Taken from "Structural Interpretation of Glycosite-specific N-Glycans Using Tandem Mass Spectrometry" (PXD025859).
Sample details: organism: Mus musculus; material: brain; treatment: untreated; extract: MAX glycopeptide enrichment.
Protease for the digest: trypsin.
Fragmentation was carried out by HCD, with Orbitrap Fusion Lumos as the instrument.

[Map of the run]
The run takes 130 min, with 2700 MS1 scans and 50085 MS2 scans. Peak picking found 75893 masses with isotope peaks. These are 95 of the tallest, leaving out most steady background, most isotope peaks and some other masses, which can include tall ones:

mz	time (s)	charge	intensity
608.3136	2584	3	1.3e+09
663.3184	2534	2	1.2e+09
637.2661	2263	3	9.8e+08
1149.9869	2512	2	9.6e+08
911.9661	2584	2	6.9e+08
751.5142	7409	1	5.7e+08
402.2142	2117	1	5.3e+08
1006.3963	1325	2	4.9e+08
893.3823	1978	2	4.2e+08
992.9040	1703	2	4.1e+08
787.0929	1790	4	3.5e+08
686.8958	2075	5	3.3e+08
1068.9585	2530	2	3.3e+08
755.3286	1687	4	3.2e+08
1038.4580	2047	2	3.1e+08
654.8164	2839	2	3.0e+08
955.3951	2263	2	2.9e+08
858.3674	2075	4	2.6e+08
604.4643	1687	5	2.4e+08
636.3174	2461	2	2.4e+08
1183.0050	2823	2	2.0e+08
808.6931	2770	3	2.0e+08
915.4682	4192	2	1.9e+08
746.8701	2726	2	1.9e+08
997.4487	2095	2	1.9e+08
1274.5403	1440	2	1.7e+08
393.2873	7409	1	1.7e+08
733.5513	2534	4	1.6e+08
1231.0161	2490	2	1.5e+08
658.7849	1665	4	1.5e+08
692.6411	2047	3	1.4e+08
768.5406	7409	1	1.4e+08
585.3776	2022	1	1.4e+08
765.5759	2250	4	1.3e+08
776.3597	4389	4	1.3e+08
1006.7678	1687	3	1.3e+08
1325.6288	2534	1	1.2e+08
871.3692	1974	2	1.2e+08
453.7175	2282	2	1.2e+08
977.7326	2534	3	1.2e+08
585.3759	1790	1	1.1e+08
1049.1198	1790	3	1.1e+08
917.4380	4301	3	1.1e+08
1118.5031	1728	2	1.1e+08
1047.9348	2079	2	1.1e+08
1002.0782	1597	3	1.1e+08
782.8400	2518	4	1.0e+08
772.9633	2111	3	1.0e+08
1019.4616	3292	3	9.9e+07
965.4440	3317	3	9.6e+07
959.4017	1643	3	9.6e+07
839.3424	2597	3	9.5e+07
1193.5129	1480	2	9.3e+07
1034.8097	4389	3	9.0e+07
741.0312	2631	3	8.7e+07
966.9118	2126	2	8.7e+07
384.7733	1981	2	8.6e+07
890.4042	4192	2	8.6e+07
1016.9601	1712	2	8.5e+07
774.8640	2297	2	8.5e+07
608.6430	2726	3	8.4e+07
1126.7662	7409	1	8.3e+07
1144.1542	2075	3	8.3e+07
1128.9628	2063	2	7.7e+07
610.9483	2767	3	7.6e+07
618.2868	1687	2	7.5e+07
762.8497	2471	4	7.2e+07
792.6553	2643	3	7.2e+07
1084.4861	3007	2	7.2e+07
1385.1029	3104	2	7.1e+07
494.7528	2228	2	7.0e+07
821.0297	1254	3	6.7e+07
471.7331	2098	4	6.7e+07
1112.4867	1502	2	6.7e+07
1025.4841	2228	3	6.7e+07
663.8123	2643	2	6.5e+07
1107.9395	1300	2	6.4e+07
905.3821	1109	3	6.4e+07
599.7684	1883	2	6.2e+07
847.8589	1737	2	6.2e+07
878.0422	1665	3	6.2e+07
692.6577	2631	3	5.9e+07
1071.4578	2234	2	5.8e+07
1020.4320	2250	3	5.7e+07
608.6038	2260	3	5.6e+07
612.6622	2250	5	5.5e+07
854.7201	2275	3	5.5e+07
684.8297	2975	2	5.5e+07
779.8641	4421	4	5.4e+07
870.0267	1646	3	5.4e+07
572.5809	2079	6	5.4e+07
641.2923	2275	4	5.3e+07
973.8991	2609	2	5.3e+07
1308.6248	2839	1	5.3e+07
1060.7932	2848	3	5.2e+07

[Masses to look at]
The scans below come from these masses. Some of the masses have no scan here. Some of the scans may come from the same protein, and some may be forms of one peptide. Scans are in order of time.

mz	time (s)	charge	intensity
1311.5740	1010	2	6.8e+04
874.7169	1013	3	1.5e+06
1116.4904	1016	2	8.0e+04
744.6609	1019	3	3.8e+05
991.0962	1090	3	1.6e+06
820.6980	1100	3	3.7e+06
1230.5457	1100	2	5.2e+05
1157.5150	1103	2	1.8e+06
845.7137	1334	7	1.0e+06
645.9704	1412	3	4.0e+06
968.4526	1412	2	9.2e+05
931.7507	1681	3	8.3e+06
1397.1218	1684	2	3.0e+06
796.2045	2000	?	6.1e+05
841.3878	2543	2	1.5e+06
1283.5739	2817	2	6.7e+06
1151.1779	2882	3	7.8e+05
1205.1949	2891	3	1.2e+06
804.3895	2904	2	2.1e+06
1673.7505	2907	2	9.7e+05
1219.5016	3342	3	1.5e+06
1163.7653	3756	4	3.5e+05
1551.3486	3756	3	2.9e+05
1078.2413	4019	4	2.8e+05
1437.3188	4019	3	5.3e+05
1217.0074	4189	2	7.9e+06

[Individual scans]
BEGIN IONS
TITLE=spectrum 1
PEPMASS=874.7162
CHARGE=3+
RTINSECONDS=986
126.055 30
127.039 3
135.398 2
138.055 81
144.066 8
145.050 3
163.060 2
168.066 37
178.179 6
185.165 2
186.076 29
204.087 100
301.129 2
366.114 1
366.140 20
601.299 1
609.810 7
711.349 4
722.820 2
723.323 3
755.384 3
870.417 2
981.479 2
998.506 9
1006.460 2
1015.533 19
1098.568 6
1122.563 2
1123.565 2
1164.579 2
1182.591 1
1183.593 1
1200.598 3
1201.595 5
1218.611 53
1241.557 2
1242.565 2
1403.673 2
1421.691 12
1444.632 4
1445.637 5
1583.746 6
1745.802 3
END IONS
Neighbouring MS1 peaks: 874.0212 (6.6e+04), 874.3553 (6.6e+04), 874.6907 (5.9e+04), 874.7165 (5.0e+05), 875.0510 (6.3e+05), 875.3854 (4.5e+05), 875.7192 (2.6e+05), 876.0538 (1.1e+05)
Interpreted peaks: nothing assigned
Match: unassigned

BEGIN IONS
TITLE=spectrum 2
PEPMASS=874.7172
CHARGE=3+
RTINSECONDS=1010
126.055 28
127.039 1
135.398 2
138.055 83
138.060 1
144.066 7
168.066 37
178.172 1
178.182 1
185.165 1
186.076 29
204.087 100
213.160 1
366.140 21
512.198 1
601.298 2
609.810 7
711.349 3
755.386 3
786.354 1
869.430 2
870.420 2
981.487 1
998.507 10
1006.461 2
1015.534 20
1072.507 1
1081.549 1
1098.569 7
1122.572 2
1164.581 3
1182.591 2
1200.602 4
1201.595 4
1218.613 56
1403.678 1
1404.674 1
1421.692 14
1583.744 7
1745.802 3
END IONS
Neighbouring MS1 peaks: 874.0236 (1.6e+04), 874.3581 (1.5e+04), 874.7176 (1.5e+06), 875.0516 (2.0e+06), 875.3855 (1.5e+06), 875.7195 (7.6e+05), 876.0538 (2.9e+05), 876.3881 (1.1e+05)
Interpreted peaks: HexNAc fragment at 138.055 | HexNAc fragment at 144.066 | HexNAc-2H2O at 168.066 | a2 at 185.165 | HexNAc-H2O at 186.076 | HexNAc at 204.087 | b2 at 213.160 | HexHexNAc at 366.140 | HexHexNAcFuc at 512.198 | b5-NH3 at 601.298 | Y1^2 at 609.810 | Y2^2 at 711.349 | b6 at 755.386 | y6-NH3 at 786.354 | b7 at 869.430 | Y0 at 1015.534 | Y1 at 1218.613 | Y2 at 1421.692 | Y3 at 1583.744 | Y4 at 1745.802
Match: VIYQNHN[+1606.5867]K - highly likely

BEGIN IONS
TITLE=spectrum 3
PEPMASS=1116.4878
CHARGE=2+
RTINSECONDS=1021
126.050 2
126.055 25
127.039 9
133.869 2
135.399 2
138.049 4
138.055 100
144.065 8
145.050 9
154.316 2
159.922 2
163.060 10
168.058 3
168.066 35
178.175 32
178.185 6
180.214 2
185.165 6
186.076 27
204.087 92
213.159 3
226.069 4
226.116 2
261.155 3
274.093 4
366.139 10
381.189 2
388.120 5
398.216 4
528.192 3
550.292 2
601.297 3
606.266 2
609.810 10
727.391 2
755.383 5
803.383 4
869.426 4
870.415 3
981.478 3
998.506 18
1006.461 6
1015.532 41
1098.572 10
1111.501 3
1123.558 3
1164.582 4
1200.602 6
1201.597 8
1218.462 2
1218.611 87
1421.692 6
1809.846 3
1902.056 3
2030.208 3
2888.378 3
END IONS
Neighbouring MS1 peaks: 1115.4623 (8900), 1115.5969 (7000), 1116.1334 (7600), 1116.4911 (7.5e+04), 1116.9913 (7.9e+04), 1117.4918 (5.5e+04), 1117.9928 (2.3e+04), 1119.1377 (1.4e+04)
Interpreted peaks: HexNAc fragment at 138.055 | HexNAc fragment at 144.065 | HexNAc-2H2O at 168.066 | a2 at 185.165 | HexNAc-H2O at 186.076 | HexNAc at 204.087 | b2 at 213.159 | y2 at 261.155 | HexHexNAc at 366.139 | y3-NH3 at 381.189 | y3 at 398.216 | Hex2HexNAc at 528.192 | b5-NH3 at 601.297 | Y1^2 at 609.810 | a6 at 727.391 | b6 at 755.383 | y6 at 803.383 | b7 at 869.426 | Y0 at 1015.532 | Y1 at 1218.611 | Y2 at 1421.692
Match: VIYQNHN[+1216.4229]K - highly likely

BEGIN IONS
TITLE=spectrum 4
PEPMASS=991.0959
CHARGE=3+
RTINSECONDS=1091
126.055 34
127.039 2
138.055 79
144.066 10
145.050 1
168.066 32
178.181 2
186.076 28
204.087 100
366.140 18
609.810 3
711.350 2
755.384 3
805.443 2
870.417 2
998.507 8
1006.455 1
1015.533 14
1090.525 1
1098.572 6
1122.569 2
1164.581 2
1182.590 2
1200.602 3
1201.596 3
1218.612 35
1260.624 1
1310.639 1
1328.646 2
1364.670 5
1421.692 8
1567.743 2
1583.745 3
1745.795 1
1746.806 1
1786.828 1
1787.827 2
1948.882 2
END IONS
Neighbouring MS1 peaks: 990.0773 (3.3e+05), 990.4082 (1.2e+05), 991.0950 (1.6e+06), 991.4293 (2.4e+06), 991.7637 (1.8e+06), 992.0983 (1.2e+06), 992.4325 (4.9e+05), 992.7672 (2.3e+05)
Interpreted peaks: nothing assigned
Match: no reliable match

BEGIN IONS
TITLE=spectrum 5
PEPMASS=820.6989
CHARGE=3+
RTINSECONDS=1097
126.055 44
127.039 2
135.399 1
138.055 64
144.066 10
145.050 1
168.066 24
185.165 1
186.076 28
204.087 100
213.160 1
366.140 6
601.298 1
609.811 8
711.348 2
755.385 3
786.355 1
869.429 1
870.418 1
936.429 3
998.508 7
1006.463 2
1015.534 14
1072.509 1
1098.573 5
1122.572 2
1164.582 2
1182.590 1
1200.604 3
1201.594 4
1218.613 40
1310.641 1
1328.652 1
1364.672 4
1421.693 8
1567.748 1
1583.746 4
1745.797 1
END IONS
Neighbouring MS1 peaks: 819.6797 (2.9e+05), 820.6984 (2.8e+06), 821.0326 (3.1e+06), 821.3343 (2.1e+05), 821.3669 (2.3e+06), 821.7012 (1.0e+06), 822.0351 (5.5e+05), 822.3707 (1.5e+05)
Interpreted peaks: HexNAc fragment at 138.055 | HexNAc fragment at 144.066 | HexNAc-2H2O at 168.066 | a2 at 185.165 | HexNAc-H2O at 186.076 | HexNAc at 204.087 | b2 at 213.160 | HexHexNAc at 366.140 | b5-NH3 at 601.298 | Y1^2 at 609.811 | Y2^2 at 711.348 | b6 at 755.385 | y6-NH3 at 786.355 | b7 at 869.429 | Y0 at 1015.534 | Y1 at 1218.613 | Y1+Fuc at 1364.672 | Y2 at 1421.693 | Y2+Fuc at 1567.748 | Y3 at 1583.746 | Y4 at 1745.797
Match: VIYQNHN[+1444.5339]K - highly likely

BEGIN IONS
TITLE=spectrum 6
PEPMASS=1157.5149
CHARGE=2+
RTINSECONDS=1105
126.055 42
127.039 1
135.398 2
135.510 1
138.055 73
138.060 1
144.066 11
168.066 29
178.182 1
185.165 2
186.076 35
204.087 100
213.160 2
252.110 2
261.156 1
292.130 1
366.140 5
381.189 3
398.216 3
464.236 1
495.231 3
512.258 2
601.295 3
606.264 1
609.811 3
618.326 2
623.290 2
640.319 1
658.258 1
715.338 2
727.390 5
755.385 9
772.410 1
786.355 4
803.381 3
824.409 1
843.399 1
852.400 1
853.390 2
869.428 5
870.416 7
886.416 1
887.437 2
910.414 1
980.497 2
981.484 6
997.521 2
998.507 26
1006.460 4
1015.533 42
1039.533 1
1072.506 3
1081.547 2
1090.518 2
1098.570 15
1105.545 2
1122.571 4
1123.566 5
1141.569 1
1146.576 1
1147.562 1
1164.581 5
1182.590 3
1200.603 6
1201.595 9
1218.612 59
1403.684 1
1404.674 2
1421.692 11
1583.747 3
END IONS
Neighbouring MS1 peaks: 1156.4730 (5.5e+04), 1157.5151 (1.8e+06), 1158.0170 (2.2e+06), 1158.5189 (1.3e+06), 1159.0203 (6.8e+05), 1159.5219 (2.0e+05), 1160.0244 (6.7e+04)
Interpreted peaks: HexNAc fragment at 138.055 | HexNAc fragment at 144.066 | HexNAc-2H2O at 168.066 | a2 at 185.165 | HexNAc-H2O at 186.076 | HexNAc at 204.087 | b2 at 213.160 | internal NH at 252.110 | y2 at 261.156 | internal YQ at 292.130 | HexHexNAc at 366.140 | y3-NH3 at 381.189 | y3 at 398.216 | y4-NH3 at 495.231 | y4 at 512.258 | b5-NH3 at 601.295 | Y1^2 at 609.811 | b5 at 618.326 | y5-NH3 at 623.290 | y5 at 640.319 | a6 at 727.390 | b6 at 755.385 | y6-NH3 at 786.355 | y6 at 803.381 | b7-NH3 at 852.400 | b7 at 869.428 | Y0 at 1015.533 | Y1 at 1218.612 | Y2 at 1421.692 | Y3 at 1583.747
Match: VIYQNHN[+1298.4760]K - highly likely

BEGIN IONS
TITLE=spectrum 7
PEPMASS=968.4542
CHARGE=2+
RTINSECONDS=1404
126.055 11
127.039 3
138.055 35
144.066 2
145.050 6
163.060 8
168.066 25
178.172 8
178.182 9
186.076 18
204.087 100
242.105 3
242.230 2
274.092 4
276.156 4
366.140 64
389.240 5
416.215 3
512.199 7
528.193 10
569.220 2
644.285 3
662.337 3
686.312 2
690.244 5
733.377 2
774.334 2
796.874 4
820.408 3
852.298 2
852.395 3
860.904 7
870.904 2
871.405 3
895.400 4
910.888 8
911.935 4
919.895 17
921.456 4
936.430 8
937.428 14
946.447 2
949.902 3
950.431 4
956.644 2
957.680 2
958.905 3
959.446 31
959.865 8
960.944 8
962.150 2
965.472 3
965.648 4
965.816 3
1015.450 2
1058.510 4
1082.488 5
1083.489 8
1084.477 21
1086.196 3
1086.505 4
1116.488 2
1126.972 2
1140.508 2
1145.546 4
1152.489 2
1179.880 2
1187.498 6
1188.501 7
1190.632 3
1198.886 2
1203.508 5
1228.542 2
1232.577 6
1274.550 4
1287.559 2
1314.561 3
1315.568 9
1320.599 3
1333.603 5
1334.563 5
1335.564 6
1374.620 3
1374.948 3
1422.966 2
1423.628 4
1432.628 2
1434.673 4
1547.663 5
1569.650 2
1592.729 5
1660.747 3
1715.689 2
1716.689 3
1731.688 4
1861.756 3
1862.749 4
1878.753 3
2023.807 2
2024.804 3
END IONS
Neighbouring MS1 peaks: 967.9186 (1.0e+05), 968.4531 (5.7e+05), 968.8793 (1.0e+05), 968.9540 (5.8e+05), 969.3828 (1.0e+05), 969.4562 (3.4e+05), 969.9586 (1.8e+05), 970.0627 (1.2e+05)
Interpreted peaks: y2 at 276.156 | y3 at 389.240 | y6 at 662.337 | b7-H2O at 686.312 | y7 at 733.377 | b16^2 at 774.334 | y16^2 at 796.874 | y8 at 820.408 | y17-NH3^2 at 852.395 | y17^2 at 860.904 | b18^2 at 895.400 | y9 at 921.456 | precursor-H2O^2 at 959.446 | b10 at 1015.450 | y10 at 1058.510 | b11 at 1116.488 | y11 at 1145.546 | b12 at 1203.508 | y12 at 1232.577 | b13 at 1274.550 | b15 at 1432.628 | y14 at 1434.673 | b16 at 1547.663 | y16 at 1592.729 | b17 at 1660.747
Match: NTQGTTTSSHTSASADIEK - almost certain

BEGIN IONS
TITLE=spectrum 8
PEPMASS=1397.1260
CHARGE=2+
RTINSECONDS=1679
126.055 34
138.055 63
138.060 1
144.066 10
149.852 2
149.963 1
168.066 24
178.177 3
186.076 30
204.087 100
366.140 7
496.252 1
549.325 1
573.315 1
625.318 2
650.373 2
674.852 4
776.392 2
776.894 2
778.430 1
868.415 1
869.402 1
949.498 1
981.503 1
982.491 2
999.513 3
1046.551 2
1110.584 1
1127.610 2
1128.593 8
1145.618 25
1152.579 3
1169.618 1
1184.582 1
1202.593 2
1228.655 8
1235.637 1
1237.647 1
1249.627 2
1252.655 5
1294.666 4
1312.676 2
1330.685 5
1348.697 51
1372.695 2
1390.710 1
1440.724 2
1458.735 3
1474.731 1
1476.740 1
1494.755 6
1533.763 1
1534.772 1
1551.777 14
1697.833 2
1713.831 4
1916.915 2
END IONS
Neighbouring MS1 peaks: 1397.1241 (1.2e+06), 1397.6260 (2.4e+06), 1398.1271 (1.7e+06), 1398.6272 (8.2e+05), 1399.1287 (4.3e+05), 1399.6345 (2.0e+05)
Interpreted peaks: HexNAc fragment at 138.055 | HexNAc fragment at 144.066 | HexNAc-2H2O at 168.066 | HexNAc-H2O at 186.076 | HexNAc at 204.087 | HexHexNAc at 366.140 | b5 at 496.252 | y5 at 549.325 | Y0^2 at 573.315 | y6 at 650.373 | Y1^2 at 674.852 | Y2^2 at 776.392 | Y2^2 M+1 at 776.894 | y7 at 778.430 | b9-H2O at 868.415 | b9-NH3 at 869.402 | y9 at 949.498 | b10-H2O at 981.503 | b10-NH3 at 982.491 | b10 at 999.513 | y10 at 1046.551 | Y0 at 1145.618 | Y1 at 1348.697 | Y1+Fuc at 1494.755 | Y2 at 1551.777 | Y2+Fuc at 1697.833 | Y3 at 1713.831
Match: VPGN[+1647.6132]QTSTTLK - highly likely

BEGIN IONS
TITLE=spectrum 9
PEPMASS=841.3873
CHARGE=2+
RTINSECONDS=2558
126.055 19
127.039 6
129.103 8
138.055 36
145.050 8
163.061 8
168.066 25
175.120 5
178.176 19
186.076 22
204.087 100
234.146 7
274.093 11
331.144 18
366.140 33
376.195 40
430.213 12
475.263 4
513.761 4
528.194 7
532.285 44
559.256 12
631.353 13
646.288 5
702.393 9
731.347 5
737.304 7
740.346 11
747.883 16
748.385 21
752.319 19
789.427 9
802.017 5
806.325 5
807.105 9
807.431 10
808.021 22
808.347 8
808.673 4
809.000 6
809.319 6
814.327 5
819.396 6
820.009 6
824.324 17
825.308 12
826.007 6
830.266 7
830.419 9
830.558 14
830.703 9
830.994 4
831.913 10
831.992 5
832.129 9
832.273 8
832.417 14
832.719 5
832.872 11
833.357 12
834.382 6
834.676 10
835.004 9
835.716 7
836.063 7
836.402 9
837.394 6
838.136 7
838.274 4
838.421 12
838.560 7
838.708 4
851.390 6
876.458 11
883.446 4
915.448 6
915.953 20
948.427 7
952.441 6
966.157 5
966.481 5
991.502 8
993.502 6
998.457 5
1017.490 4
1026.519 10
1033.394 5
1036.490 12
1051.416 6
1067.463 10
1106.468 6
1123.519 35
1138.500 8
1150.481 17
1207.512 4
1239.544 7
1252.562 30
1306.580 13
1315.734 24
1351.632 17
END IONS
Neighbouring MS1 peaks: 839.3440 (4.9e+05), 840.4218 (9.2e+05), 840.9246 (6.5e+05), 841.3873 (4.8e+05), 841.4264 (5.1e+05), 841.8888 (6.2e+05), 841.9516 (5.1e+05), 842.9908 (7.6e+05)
Interpreted peaks: y1 at 175.120 | b3 at 331.144 | y3 at 376.195 | b4 at 430.213 | y4 at 475.263 | y5 at 532.285 | b5 at 559.256 | y6 at 631.353 | b6 at 646.288 | y7 at 702.393 | y14-H2O^2 at 731.347 | y14^2 at 740.346 | y8 at 789.427 | b7 at 806.325 | precursor-NH3^2 at 832.872 | y9 at 876.458 | y10 at 1036.490 | b10 at 1051.416 | y11 at 1123.519 | b11 at 1150.481 | b12 at 1207.512 | y12 at 1252.562 | b13 at 1306.580 | y13 at 1351.632
Match: AMQVESC[+57.0215]SSAVGVSNR - almost certain

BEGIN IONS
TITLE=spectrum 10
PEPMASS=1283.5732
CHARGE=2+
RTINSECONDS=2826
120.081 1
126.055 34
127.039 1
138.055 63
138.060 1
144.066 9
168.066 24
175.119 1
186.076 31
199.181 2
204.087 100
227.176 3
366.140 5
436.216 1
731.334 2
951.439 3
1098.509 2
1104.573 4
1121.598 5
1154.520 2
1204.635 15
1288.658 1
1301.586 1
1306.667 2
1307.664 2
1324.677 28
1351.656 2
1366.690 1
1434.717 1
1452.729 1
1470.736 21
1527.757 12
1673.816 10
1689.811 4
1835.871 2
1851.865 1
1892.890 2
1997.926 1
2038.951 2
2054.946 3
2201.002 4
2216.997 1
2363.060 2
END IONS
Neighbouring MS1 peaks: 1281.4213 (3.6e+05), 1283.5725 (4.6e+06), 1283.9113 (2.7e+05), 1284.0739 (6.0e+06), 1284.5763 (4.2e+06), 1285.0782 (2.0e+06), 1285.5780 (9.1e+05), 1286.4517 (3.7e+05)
Interpreted peaks: imm. F at 120.081 | HexNAc fragment at 138.055 | HexNAc fragment at 144.066 | HexNAc-2H2O at 168.066 | y1 at 175.119 | HexNAc-H2O at 186.076 | a2 at 199.181 | HexNAc at 204.087 | b2 at 227.176 | HexHexNAc at 366.140 | y4 at 436.216 | y7-NH3 at 731.334 | Y0 at 1121.598 | Y1 at 1324.677 | Y1+Fuc at 1470.736 | Y2 at 1527.757 | Y2+Fuc at 1673.816 | Y3 at 1689.811 | Y4 at 1851.865
Match: LLFPTN[+1444.5339]SSSR - highly likely

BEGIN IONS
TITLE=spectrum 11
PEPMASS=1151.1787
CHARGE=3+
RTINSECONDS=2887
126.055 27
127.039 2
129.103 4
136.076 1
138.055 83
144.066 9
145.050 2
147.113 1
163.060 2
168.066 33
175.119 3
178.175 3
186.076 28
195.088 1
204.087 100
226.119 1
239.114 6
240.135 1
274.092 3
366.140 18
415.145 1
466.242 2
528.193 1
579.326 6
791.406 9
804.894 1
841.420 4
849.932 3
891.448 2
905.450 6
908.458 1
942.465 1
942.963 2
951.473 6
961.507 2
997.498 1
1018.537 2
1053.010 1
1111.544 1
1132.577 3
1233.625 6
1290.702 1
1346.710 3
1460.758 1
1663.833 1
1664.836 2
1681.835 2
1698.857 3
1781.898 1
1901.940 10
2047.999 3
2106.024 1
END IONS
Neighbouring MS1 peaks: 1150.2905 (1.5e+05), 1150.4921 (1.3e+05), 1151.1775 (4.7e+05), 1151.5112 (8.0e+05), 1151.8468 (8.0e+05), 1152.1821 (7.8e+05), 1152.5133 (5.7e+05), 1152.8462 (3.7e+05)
Interpreted peaks: imm. Y at 136.076 | HexNAc fragment at 138.055 | HexNAc fragment at 144.066 | HexNAc-2H2O at 168.066 | y1 at 175.119 | HexNAc-H2O at 186.076 | HexNAc at 204.087 | b2 at 239.114 | HexHexNAc at 366.140 | b4 at 466.242 | Hex2HexNAc at 528.193 | y4 at 579.326 | y6 at 791.406 | Y0^2 at 849.932 | y7 at 905.450 | b8 at 908.458 | Y1^2 at 951.473 | y8 at 1018.537 | Y2^2 at 1053.010 | y9 at 1132.577 | b11 at 1233.625 | y11 at 1346.710 | y12 at 1460.758 | Y0 at 1698.857 | Y1 at 1901.940 | Y1+Fuc at 2047.999
Match: THNLTNLNPDLQYR plus an N-glycan near 1753 Da; its composition is open - highly likely

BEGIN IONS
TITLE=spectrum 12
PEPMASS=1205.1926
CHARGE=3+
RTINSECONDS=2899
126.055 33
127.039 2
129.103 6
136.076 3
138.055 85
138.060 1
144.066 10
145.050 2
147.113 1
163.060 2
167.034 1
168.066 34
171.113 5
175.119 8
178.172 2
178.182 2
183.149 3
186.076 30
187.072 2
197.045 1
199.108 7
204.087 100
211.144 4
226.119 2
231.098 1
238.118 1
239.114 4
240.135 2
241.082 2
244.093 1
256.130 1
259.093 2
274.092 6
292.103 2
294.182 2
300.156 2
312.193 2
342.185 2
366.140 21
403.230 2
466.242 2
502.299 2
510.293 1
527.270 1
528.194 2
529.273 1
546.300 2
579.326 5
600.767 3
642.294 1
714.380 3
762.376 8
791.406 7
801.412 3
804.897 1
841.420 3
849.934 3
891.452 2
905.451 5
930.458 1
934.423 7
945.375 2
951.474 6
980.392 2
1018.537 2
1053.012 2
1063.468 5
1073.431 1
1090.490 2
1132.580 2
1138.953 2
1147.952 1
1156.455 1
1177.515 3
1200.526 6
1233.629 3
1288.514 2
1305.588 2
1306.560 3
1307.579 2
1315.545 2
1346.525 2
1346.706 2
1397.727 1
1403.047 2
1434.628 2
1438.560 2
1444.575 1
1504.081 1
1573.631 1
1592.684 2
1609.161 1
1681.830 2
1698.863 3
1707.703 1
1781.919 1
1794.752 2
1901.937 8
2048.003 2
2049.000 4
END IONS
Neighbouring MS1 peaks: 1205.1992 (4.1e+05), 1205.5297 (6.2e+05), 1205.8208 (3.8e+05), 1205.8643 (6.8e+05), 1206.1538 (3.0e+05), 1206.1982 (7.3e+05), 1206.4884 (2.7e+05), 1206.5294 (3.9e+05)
Interpreted peaks: imm. Y at 136.076 | HexNAc fragment at 138.055 | HexNAc fragment at 144.066 | HexNAc-2H2O at 168.066 | y1 at 175.119 | HexNAc-H2O at 186.076 | HexNAc at 204.087 | b2 at 239.114 | HexHexNAc at 366.140 | b4 at 466.242 | Hex2HexNAc at 528.194 | y4 at 579.326 | y6 at 791.406 | Y0^2 at 849.934 | y7 at 905.451 | Y1^2 at 951.474 | y8 at 1018.537 | Y2^2 at 1053.012 | y9 at 1132.580 | b11 at 1233.629 | y11 at 1346.706 | Y0 at 1698.863 | Y1 at 1901.937 | Y1+Fuc at 2048.003 | Y1+Fuc M+1 at 2049.000
Match: THNLTNLNPDLQYR, glycosylated (about 1915 Da of glycan, composition uncertain) - highly likely

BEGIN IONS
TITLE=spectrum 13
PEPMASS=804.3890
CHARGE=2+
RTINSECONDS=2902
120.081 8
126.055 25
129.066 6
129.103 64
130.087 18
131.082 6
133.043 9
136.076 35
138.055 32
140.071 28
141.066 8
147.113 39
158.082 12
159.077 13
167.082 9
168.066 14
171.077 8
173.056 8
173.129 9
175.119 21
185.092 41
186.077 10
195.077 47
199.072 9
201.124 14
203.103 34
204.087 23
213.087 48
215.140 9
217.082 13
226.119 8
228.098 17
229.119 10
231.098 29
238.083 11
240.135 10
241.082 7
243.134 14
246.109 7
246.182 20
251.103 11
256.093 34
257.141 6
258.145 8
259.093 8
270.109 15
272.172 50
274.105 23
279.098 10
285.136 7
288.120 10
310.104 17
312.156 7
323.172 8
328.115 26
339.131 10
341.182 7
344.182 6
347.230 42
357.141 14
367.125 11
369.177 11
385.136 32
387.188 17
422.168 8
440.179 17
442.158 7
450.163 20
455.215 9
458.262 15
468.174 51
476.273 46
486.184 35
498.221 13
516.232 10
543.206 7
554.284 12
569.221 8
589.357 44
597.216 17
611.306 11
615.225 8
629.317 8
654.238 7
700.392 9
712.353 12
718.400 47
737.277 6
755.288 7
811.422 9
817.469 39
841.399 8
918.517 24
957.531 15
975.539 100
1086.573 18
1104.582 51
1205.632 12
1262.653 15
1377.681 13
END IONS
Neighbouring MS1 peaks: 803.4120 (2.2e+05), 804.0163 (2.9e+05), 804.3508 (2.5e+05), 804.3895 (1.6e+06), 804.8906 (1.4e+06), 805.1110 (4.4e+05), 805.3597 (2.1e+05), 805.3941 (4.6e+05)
Interpreted peaks: y1-H2O at 129.103 | y1-NH3 at 130.087 | internal GT-CO at 131.082 | internal GT-H2O at 141.066 | y1 at 147.113 | internal GT at 159.077 | internal DG at 173.056 | internal TV-CO at 173.129 | internal TD-H2O at 199.072 | internal TV at 201.124 | a2 at 203.103 | b2-H2O at 213.087 | internal EI-CO at 215.140 | internal TD at 217.082 | internal VE at 229.119 | b2 at 231.098 | internal GTV-H2O at 240.135 | internal EI at 243.134 | y2 at 246.182 | internal TDG-H2O at 256.093 | internal GTV at 258.145 | internal GTE-H2O at 270.109 | internal TDG at 274.105 | internal GTE at 288.120 | b3-H2O at 328.115 | internal IET at 344.182 | y3 at 347.230 | b4-H2O at 385.136 | internal EGTV at 387.188 | y4-H2O at 458.262 | y4 at 476.273 | b5-H2O at 486.184 | y5 at 589.357 | b6-H2O at 615.225 | y6-H2O at 700.392 | y6 at 718.400 | y7 at 817.469 | y8 at 918.517 | y9-H2O at 957.531 | y9 at 975.539 | y10-H2O at 1086.573 | y10 at 1104.582 | y11 at 1205.632 | y12 at 1262.653 | y13 at 1377.681
Match: ETDGTEGTVEIETVK - almost certain

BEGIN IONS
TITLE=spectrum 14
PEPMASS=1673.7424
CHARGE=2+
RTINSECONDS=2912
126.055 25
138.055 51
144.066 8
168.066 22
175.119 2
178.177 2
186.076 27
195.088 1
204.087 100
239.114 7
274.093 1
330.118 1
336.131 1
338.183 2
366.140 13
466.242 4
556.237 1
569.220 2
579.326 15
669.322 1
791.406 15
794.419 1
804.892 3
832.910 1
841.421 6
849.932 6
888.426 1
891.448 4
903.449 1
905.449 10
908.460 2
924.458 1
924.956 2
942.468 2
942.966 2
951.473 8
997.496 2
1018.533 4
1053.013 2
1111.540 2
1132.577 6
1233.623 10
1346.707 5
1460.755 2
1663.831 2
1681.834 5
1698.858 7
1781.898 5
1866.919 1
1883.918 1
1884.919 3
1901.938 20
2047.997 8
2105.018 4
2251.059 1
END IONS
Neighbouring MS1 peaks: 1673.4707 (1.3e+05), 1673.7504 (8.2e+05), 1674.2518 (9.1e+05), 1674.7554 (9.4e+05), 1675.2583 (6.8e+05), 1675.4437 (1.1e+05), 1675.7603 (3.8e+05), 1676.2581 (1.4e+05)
Interpreted peaks: HexNAc fragment at 138.055 | HexNAc fragment at 144.066 | HexNAc-2H2O at 168.066 | y1 at 175.119 | HexNAc-H2O at 186.076 | HexNAc at 204.087 | b2 at 239.114 | b3-NH3 at 336.131 | y2 at 338.183 | HexHexNAc at 366.140 | b4 at 466.242 | y4 at 579.326 | y6 at 791.406 | b7 at 794.419 | Y0^2 at 849.932 | y7-NH3 at 888.426 | y7 at 905.449 | b8 at 908.460 | Y1^2 at 951.473 | y8 at 1018.533 | Y2^2 at 1053.013 | y9 at 1132.577 | b11 at 1233.623 | y11 at 1346.707 | y12 at 1460.755 | Y0 at 1698.858 | Y1 at 1901.938 | Y1+Fuc at 2047.997 | Y2 at 2105.018 | Y2+Fuc at 2251.059
Match: THN[+1647.6132]LTNLNPDLQYR - highly likely

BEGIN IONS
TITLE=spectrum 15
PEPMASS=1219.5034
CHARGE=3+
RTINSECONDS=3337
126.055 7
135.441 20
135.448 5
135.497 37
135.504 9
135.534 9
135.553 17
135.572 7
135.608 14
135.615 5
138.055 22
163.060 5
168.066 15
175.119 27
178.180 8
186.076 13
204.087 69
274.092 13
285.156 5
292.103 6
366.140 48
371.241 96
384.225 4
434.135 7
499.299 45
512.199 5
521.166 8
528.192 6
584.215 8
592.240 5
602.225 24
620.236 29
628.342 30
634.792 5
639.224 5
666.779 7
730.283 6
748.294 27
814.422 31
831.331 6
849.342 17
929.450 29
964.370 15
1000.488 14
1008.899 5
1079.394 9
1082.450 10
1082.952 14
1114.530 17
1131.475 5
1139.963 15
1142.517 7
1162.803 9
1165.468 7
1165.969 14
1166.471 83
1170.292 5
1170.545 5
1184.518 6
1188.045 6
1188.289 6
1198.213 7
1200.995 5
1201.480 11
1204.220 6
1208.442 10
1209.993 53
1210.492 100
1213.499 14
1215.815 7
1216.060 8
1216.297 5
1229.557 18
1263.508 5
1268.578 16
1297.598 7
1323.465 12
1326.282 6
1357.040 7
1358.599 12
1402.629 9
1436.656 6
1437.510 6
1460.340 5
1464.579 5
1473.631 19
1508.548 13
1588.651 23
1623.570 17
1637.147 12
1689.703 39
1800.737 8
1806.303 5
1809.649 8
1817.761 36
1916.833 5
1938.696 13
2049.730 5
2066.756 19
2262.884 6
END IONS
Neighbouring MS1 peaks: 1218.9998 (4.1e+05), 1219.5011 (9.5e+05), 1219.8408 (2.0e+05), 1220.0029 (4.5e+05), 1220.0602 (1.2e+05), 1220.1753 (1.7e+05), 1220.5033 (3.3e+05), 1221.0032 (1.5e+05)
Interpreted peaks: nothing assigned
Match: no peptide assigned

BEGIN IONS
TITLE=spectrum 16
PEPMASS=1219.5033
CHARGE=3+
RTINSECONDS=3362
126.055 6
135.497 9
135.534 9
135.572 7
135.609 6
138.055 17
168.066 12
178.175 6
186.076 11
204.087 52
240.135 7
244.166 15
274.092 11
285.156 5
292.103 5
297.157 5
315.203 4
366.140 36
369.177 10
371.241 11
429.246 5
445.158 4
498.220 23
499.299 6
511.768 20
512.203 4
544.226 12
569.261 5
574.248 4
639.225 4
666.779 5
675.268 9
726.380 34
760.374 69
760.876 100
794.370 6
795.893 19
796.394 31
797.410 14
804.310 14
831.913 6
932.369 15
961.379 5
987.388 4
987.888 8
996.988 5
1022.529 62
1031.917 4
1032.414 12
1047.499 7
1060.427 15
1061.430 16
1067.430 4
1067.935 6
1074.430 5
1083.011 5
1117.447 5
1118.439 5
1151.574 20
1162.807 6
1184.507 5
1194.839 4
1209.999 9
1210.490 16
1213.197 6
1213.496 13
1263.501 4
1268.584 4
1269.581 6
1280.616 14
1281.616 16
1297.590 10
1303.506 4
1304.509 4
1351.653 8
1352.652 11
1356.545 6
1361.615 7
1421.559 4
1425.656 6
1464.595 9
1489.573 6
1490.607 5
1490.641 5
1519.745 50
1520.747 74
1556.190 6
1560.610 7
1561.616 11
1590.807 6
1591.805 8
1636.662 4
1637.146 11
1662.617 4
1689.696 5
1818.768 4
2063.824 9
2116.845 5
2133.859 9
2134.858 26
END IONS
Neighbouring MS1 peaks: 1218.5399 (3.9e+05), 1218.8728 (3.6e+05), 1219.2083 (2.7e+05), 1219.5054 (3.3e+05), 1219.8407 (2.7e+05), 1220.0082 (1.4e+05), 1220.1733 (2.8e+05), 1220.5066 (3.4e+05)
Interpreted peaks: b3 at 285.156 | y12^2 at 666.779 | y31^3 at 1162.807 | precursor-H2O^3 at 1213.496 | y23^2 at 1263.501 | y24^2 at 1356.545 | y26^2 at 1464.595 | y29^2 at 1637.146
Match: AVNVSEESEWTEN[+0.9840]SFQGGQEDGGDDKETHGEC[+57.0215]K - less likely; alternatively AVNVSEESEWTENSFQGGQ[+0.9840]EDGGDDKETHGEC[+57.0215]K - less likely; alternatively AVNVSEESEWTENSFQ[+0.9840]GGQEDGGDDKETHGEC[+57.0215]K - less likely

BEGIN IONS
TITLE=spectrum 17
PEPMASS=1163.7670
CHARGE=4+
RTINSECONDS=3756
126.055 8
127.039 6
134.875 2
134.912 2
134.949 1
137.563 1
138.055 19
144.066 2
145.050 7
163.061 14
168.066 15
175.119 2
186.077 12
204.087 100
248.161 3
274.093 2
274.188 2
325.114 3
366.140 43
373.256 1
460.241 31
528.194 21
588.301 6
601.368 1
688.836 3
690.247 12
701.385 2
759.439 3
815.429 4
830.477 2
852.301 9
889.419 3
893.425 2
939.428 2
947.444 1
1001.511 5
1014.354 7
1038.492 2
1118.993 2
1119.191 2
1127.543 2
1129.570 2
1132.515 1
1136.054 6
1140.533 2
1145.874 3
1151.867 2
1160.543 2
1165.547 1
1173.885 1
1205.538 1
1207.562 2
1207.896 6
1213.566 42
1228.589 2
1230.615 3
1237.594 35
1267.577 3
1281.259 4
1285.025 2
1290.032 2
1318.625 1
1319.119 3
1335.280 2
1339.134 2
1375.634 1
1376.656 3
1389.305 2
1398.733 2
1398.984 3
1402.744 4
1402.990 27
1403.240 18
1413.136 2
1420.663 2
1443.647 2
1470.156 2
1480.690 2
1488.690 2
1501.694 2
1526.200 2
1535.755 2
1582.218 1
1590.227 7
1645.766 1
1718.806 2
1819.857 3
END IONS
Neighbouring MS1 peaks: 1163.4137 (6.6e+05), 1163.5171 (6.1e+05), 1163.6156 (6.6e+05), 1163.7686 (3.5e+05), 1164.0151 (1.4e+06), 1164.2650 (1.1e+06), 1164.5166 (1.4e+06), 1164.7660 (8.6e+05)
Interpreted peaks: HexNAc fragment at 138.055 | HexNAc fragment at 144.066 | HexNAc-2H2O at 168.066 | HexNAc-H2O at 186.077 | HexNAc at 204.087 | y2 at 248.161 | HexHexNAc at 366.140 | y4 at 460.241 | Hex2HexNAc at 528.194 | y5 at 588.301 | b12^2 at 688.836 | y6 at 701.385 | y7 at 815.429 | b8 at 889.419 | y8 at 1001.511 | y9 at 1129.570 | Y0^3 at 1145.874 | y10 at 1230.615 | Y2^3 at 1281.259 | Y3^3 at 1335.280 | b12 at 1376.656 | Y4^3 at 1389.305 | b25^2 at 1488.690 | Y1^2 at 1819.857
Match: VSPDHQPQPQYVSYNQSSYTQWNLQPDTK with an N-glycan of about 1216 Da, composition not settled - highly likely

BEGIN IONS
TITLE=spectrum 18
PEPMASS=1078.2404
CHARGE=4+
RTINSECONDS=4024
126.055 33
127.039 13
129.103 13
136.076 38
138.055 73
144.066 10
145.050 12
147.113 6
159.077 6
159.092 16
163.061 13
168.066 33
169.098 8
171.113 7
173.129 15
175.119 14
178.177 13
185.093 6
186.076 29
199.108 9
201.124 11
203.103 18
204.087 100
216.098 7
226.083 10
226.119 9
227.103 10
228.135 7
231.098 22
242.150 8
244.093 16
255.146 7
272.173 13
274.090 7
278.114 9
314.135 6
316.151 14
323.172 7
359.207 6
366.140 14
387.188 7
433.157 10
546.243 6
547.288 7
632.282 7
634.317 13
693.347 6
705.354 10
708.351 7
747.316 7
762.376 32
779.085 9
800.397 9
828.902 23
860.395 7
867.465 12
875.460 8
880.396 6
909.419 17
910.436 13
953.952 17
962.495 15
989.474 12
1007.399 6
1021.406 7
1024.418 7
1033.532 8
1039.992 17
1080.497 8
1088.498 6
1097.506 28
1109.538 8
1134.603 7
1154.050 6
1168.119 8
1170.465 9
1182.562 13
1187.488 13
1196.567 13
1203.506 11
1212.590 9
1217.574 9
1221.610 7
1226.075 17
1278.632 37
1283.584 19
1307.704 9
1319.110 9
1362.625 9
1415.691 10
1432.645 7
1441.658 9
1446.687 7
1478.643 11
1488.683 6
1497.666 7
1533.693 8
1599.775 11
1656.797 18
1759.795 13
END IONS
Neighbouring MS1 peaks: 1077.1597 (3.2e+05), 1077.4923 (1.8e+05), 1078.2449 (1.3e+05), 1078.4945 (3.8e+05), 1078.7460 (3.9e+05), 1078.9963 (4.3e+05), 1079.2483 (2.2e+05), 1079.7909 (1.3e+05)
Interpreted peaks: imm. Y at 136.076 | internal GT at 159.077 | internal GI at 171.113 | internal SL-CO at 173.129 | y1 at 175.119 | internal PS at 185.093 | internal SL at 201.124 | a2 at 203.103 | internal GAS at 216.098 | internal LN at 228.135 | b2 at 231.098 | internal LQ at 242.150 | y2-NH3 at 255.146 | y2 at 272.173 | internal YN at 278.114 | internal SDL at 316.151 | y3 at 359.207 | internal GIDT at 387.188 | b4 at 433.157 | b5 at 546.243 | y5 at 547.288 | y6 at 634.317 | y7 at 705.354 | y15^2 at 708.351 | b7 at 747.316 | y8 at 762.376 | y17^2 at 800.397 | y18^2 at 828.902 | y9 at 875.460 | y19^2 at 910.436 | y20^2 at 953.952 | y10 at 962.495 | y21^2 at 989.474 | b9-NH3 at 1007.399 | b9 at 1024.418 | y11 at 1033.532 | y22^2 at 1039.992 | y23-H2O^2 at 1088.498 | y23^2 at 1097.506 | y24^2 at 1154.050 | b10-NH3 at 1170.465 | y25^2 at 1182.562 | b10 at 1187.488 | y13 at 1221.610 | y26^2 at 1226.075 | y14 at 1278.632 | y27^2 at 1283.584 | y28^2 at 1319.110 | y29^2 at 1362.625 | y15 at 1415.691 | y31-H2O^2 at 1432.645 | y31^2 at 1441.658 | y17 at 1599.775 | y18 at 1656.797
Match: TESDLNSYNYLQGTSADSGIDTASYGPSHGSTASLGASTSSPR - highly likely

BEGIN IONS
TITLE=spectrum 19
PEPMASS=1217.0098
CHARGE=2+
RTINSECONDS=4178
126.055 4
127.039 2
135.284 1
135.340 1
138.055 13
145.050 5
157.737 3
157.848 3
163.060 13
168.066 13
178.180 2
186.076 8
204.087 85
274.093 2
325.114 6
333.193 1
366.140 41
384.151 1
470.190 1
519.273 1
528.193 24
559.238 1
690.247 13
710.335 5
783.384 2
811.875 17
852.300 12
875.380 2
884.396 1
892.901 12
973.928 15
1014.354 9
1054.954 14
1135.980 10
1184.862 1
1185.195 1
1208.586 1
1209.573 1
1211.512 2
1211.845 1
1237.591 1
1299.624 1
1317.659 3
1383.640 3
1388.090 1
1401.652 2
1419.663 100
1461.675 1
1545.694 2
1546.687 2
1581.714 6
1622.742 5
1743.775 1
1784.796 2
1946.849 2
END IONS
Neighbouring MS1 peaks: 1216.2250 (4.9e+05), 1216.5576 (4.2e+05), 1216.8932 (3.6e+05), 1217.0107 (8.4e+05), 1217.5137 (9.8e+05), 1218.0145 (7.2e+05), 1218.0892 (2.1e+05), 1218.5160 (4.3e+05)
Interpreted peaks: HexNAc fragment at 138.055 | HexNAc-2H2O at 168.066 | HexNAc-H2O at 186.076 | HexNAc at 204.087 | y2 at 333.193 | HexHexNAc at 366.140 | y3 at 519.273 | Hex2HexNAc at 528.193 | Y1^2 at 710.335 | y5 at 783.384 | Y2^2 at 811.875 | b7 at 884.396 | Y3^2 at 892.901 | Y4^2 at 973.928 | Y5^2 at 1054.954 | Y1 at 1419.663 | Y2 at 1622.742 | Y3 at 1784.796 | Y4 at 1946.849
Match: GYN[+1216.4229]VTYWWK - highly likely

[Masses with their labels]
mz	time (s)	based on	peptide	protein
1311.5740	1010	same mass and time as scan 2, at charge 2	VIYQNHN[+1606.5867]K	L1cam
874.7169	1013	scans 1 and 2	VIYQNHN[+1606.5867]K	L1cam
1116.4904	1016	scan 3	VIYQNHN[+1216.4229]K	L1cam
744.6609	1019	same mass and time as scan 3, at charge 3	VIYQNHN[+1216.4229]K	L1cam
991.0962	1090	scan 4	not assigned	-
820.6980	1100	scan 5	VIYQNHN[+1444.5339]K	L1cam
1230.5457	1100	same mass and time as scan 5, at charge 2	VIYQNHN[+1444.5339]K	L1cam
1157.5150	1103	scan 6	VIYQNHN[+1298.4760]K	L1cam
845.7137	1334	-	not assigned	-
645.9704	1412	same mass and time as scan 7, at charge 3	NTQGTTTSSHTSASADIEK	Macf1
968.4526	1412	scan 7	NTQGTTTSSHTSASADIEK	Macf1
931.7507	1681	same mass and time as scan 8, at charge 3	VPGN[+1647.6132]QTSTTLK	L1cam
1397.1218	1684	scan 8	VPGN[+1647.6132]QTSTTLK	L1cam
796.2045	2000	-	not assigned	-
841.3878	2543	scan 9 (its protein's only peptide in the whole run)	AMQVESC[+57.0215]SSAVGVSNR	Nfat5 (rests on one peptide)
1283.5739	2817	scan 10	LLFPTN[+1444.5339]SSSR	L1cam
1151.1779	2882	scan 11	THNLTNLNPDLQYR with an N-glycan of about 1753 Da, composition not settled	L1cam
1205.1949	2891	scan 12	THNLTNLNPDLQYR plus an N-glycan near 1915 Da; its composition is open	L1cam
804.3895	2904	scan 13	ETDGTEGTVEIETVK	Ppm1e
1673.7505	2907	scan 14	THN[+1647.6132]LTNLNPDLQYR	L1cam
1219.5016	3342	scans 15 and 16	AVNVSEESEWTEN[+0.9840]SFQGGQEDGGDDKETHGEC[+57.0215]K (only a guess)	Ppm1e, if the peptide is right
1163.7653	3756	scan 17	VSPDHQPQPQYVSYNQSSYTQWNLQPDTK, glycosylated (about 1216 Da of glycan, composition uncertain)	L1cam
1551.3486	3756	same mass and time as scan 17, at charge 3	VSPDHQPQPQYVSYNQSSYTQWNLQPDTK with an N-glycan of about 1216 Da, composition not settled	L1cam
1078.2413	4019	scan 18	TESDLNSYNYLQGTSADSGIDTASYGPSHGSTASLGASTSSPR	-
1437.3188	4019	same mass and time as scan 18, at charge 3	TESDLNSYNYLQGTSADSGIDTASYGPSHGSTASLGASTSSPR	-
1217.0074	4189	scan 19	GYN[+1216.4229]VTYWWK	L1cam

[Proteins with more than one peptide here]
- Scans 2, 3, 5, 6, 8, 10, 11, 12, 14, 17 and 19: 6 peptides of Neural cell adhesion molecule L1 (L1cam, P11627). These scans cover residues 241-250, 287-294, 667-677, 846-854, 976-989 and 1059-1087 of its 1260 residues.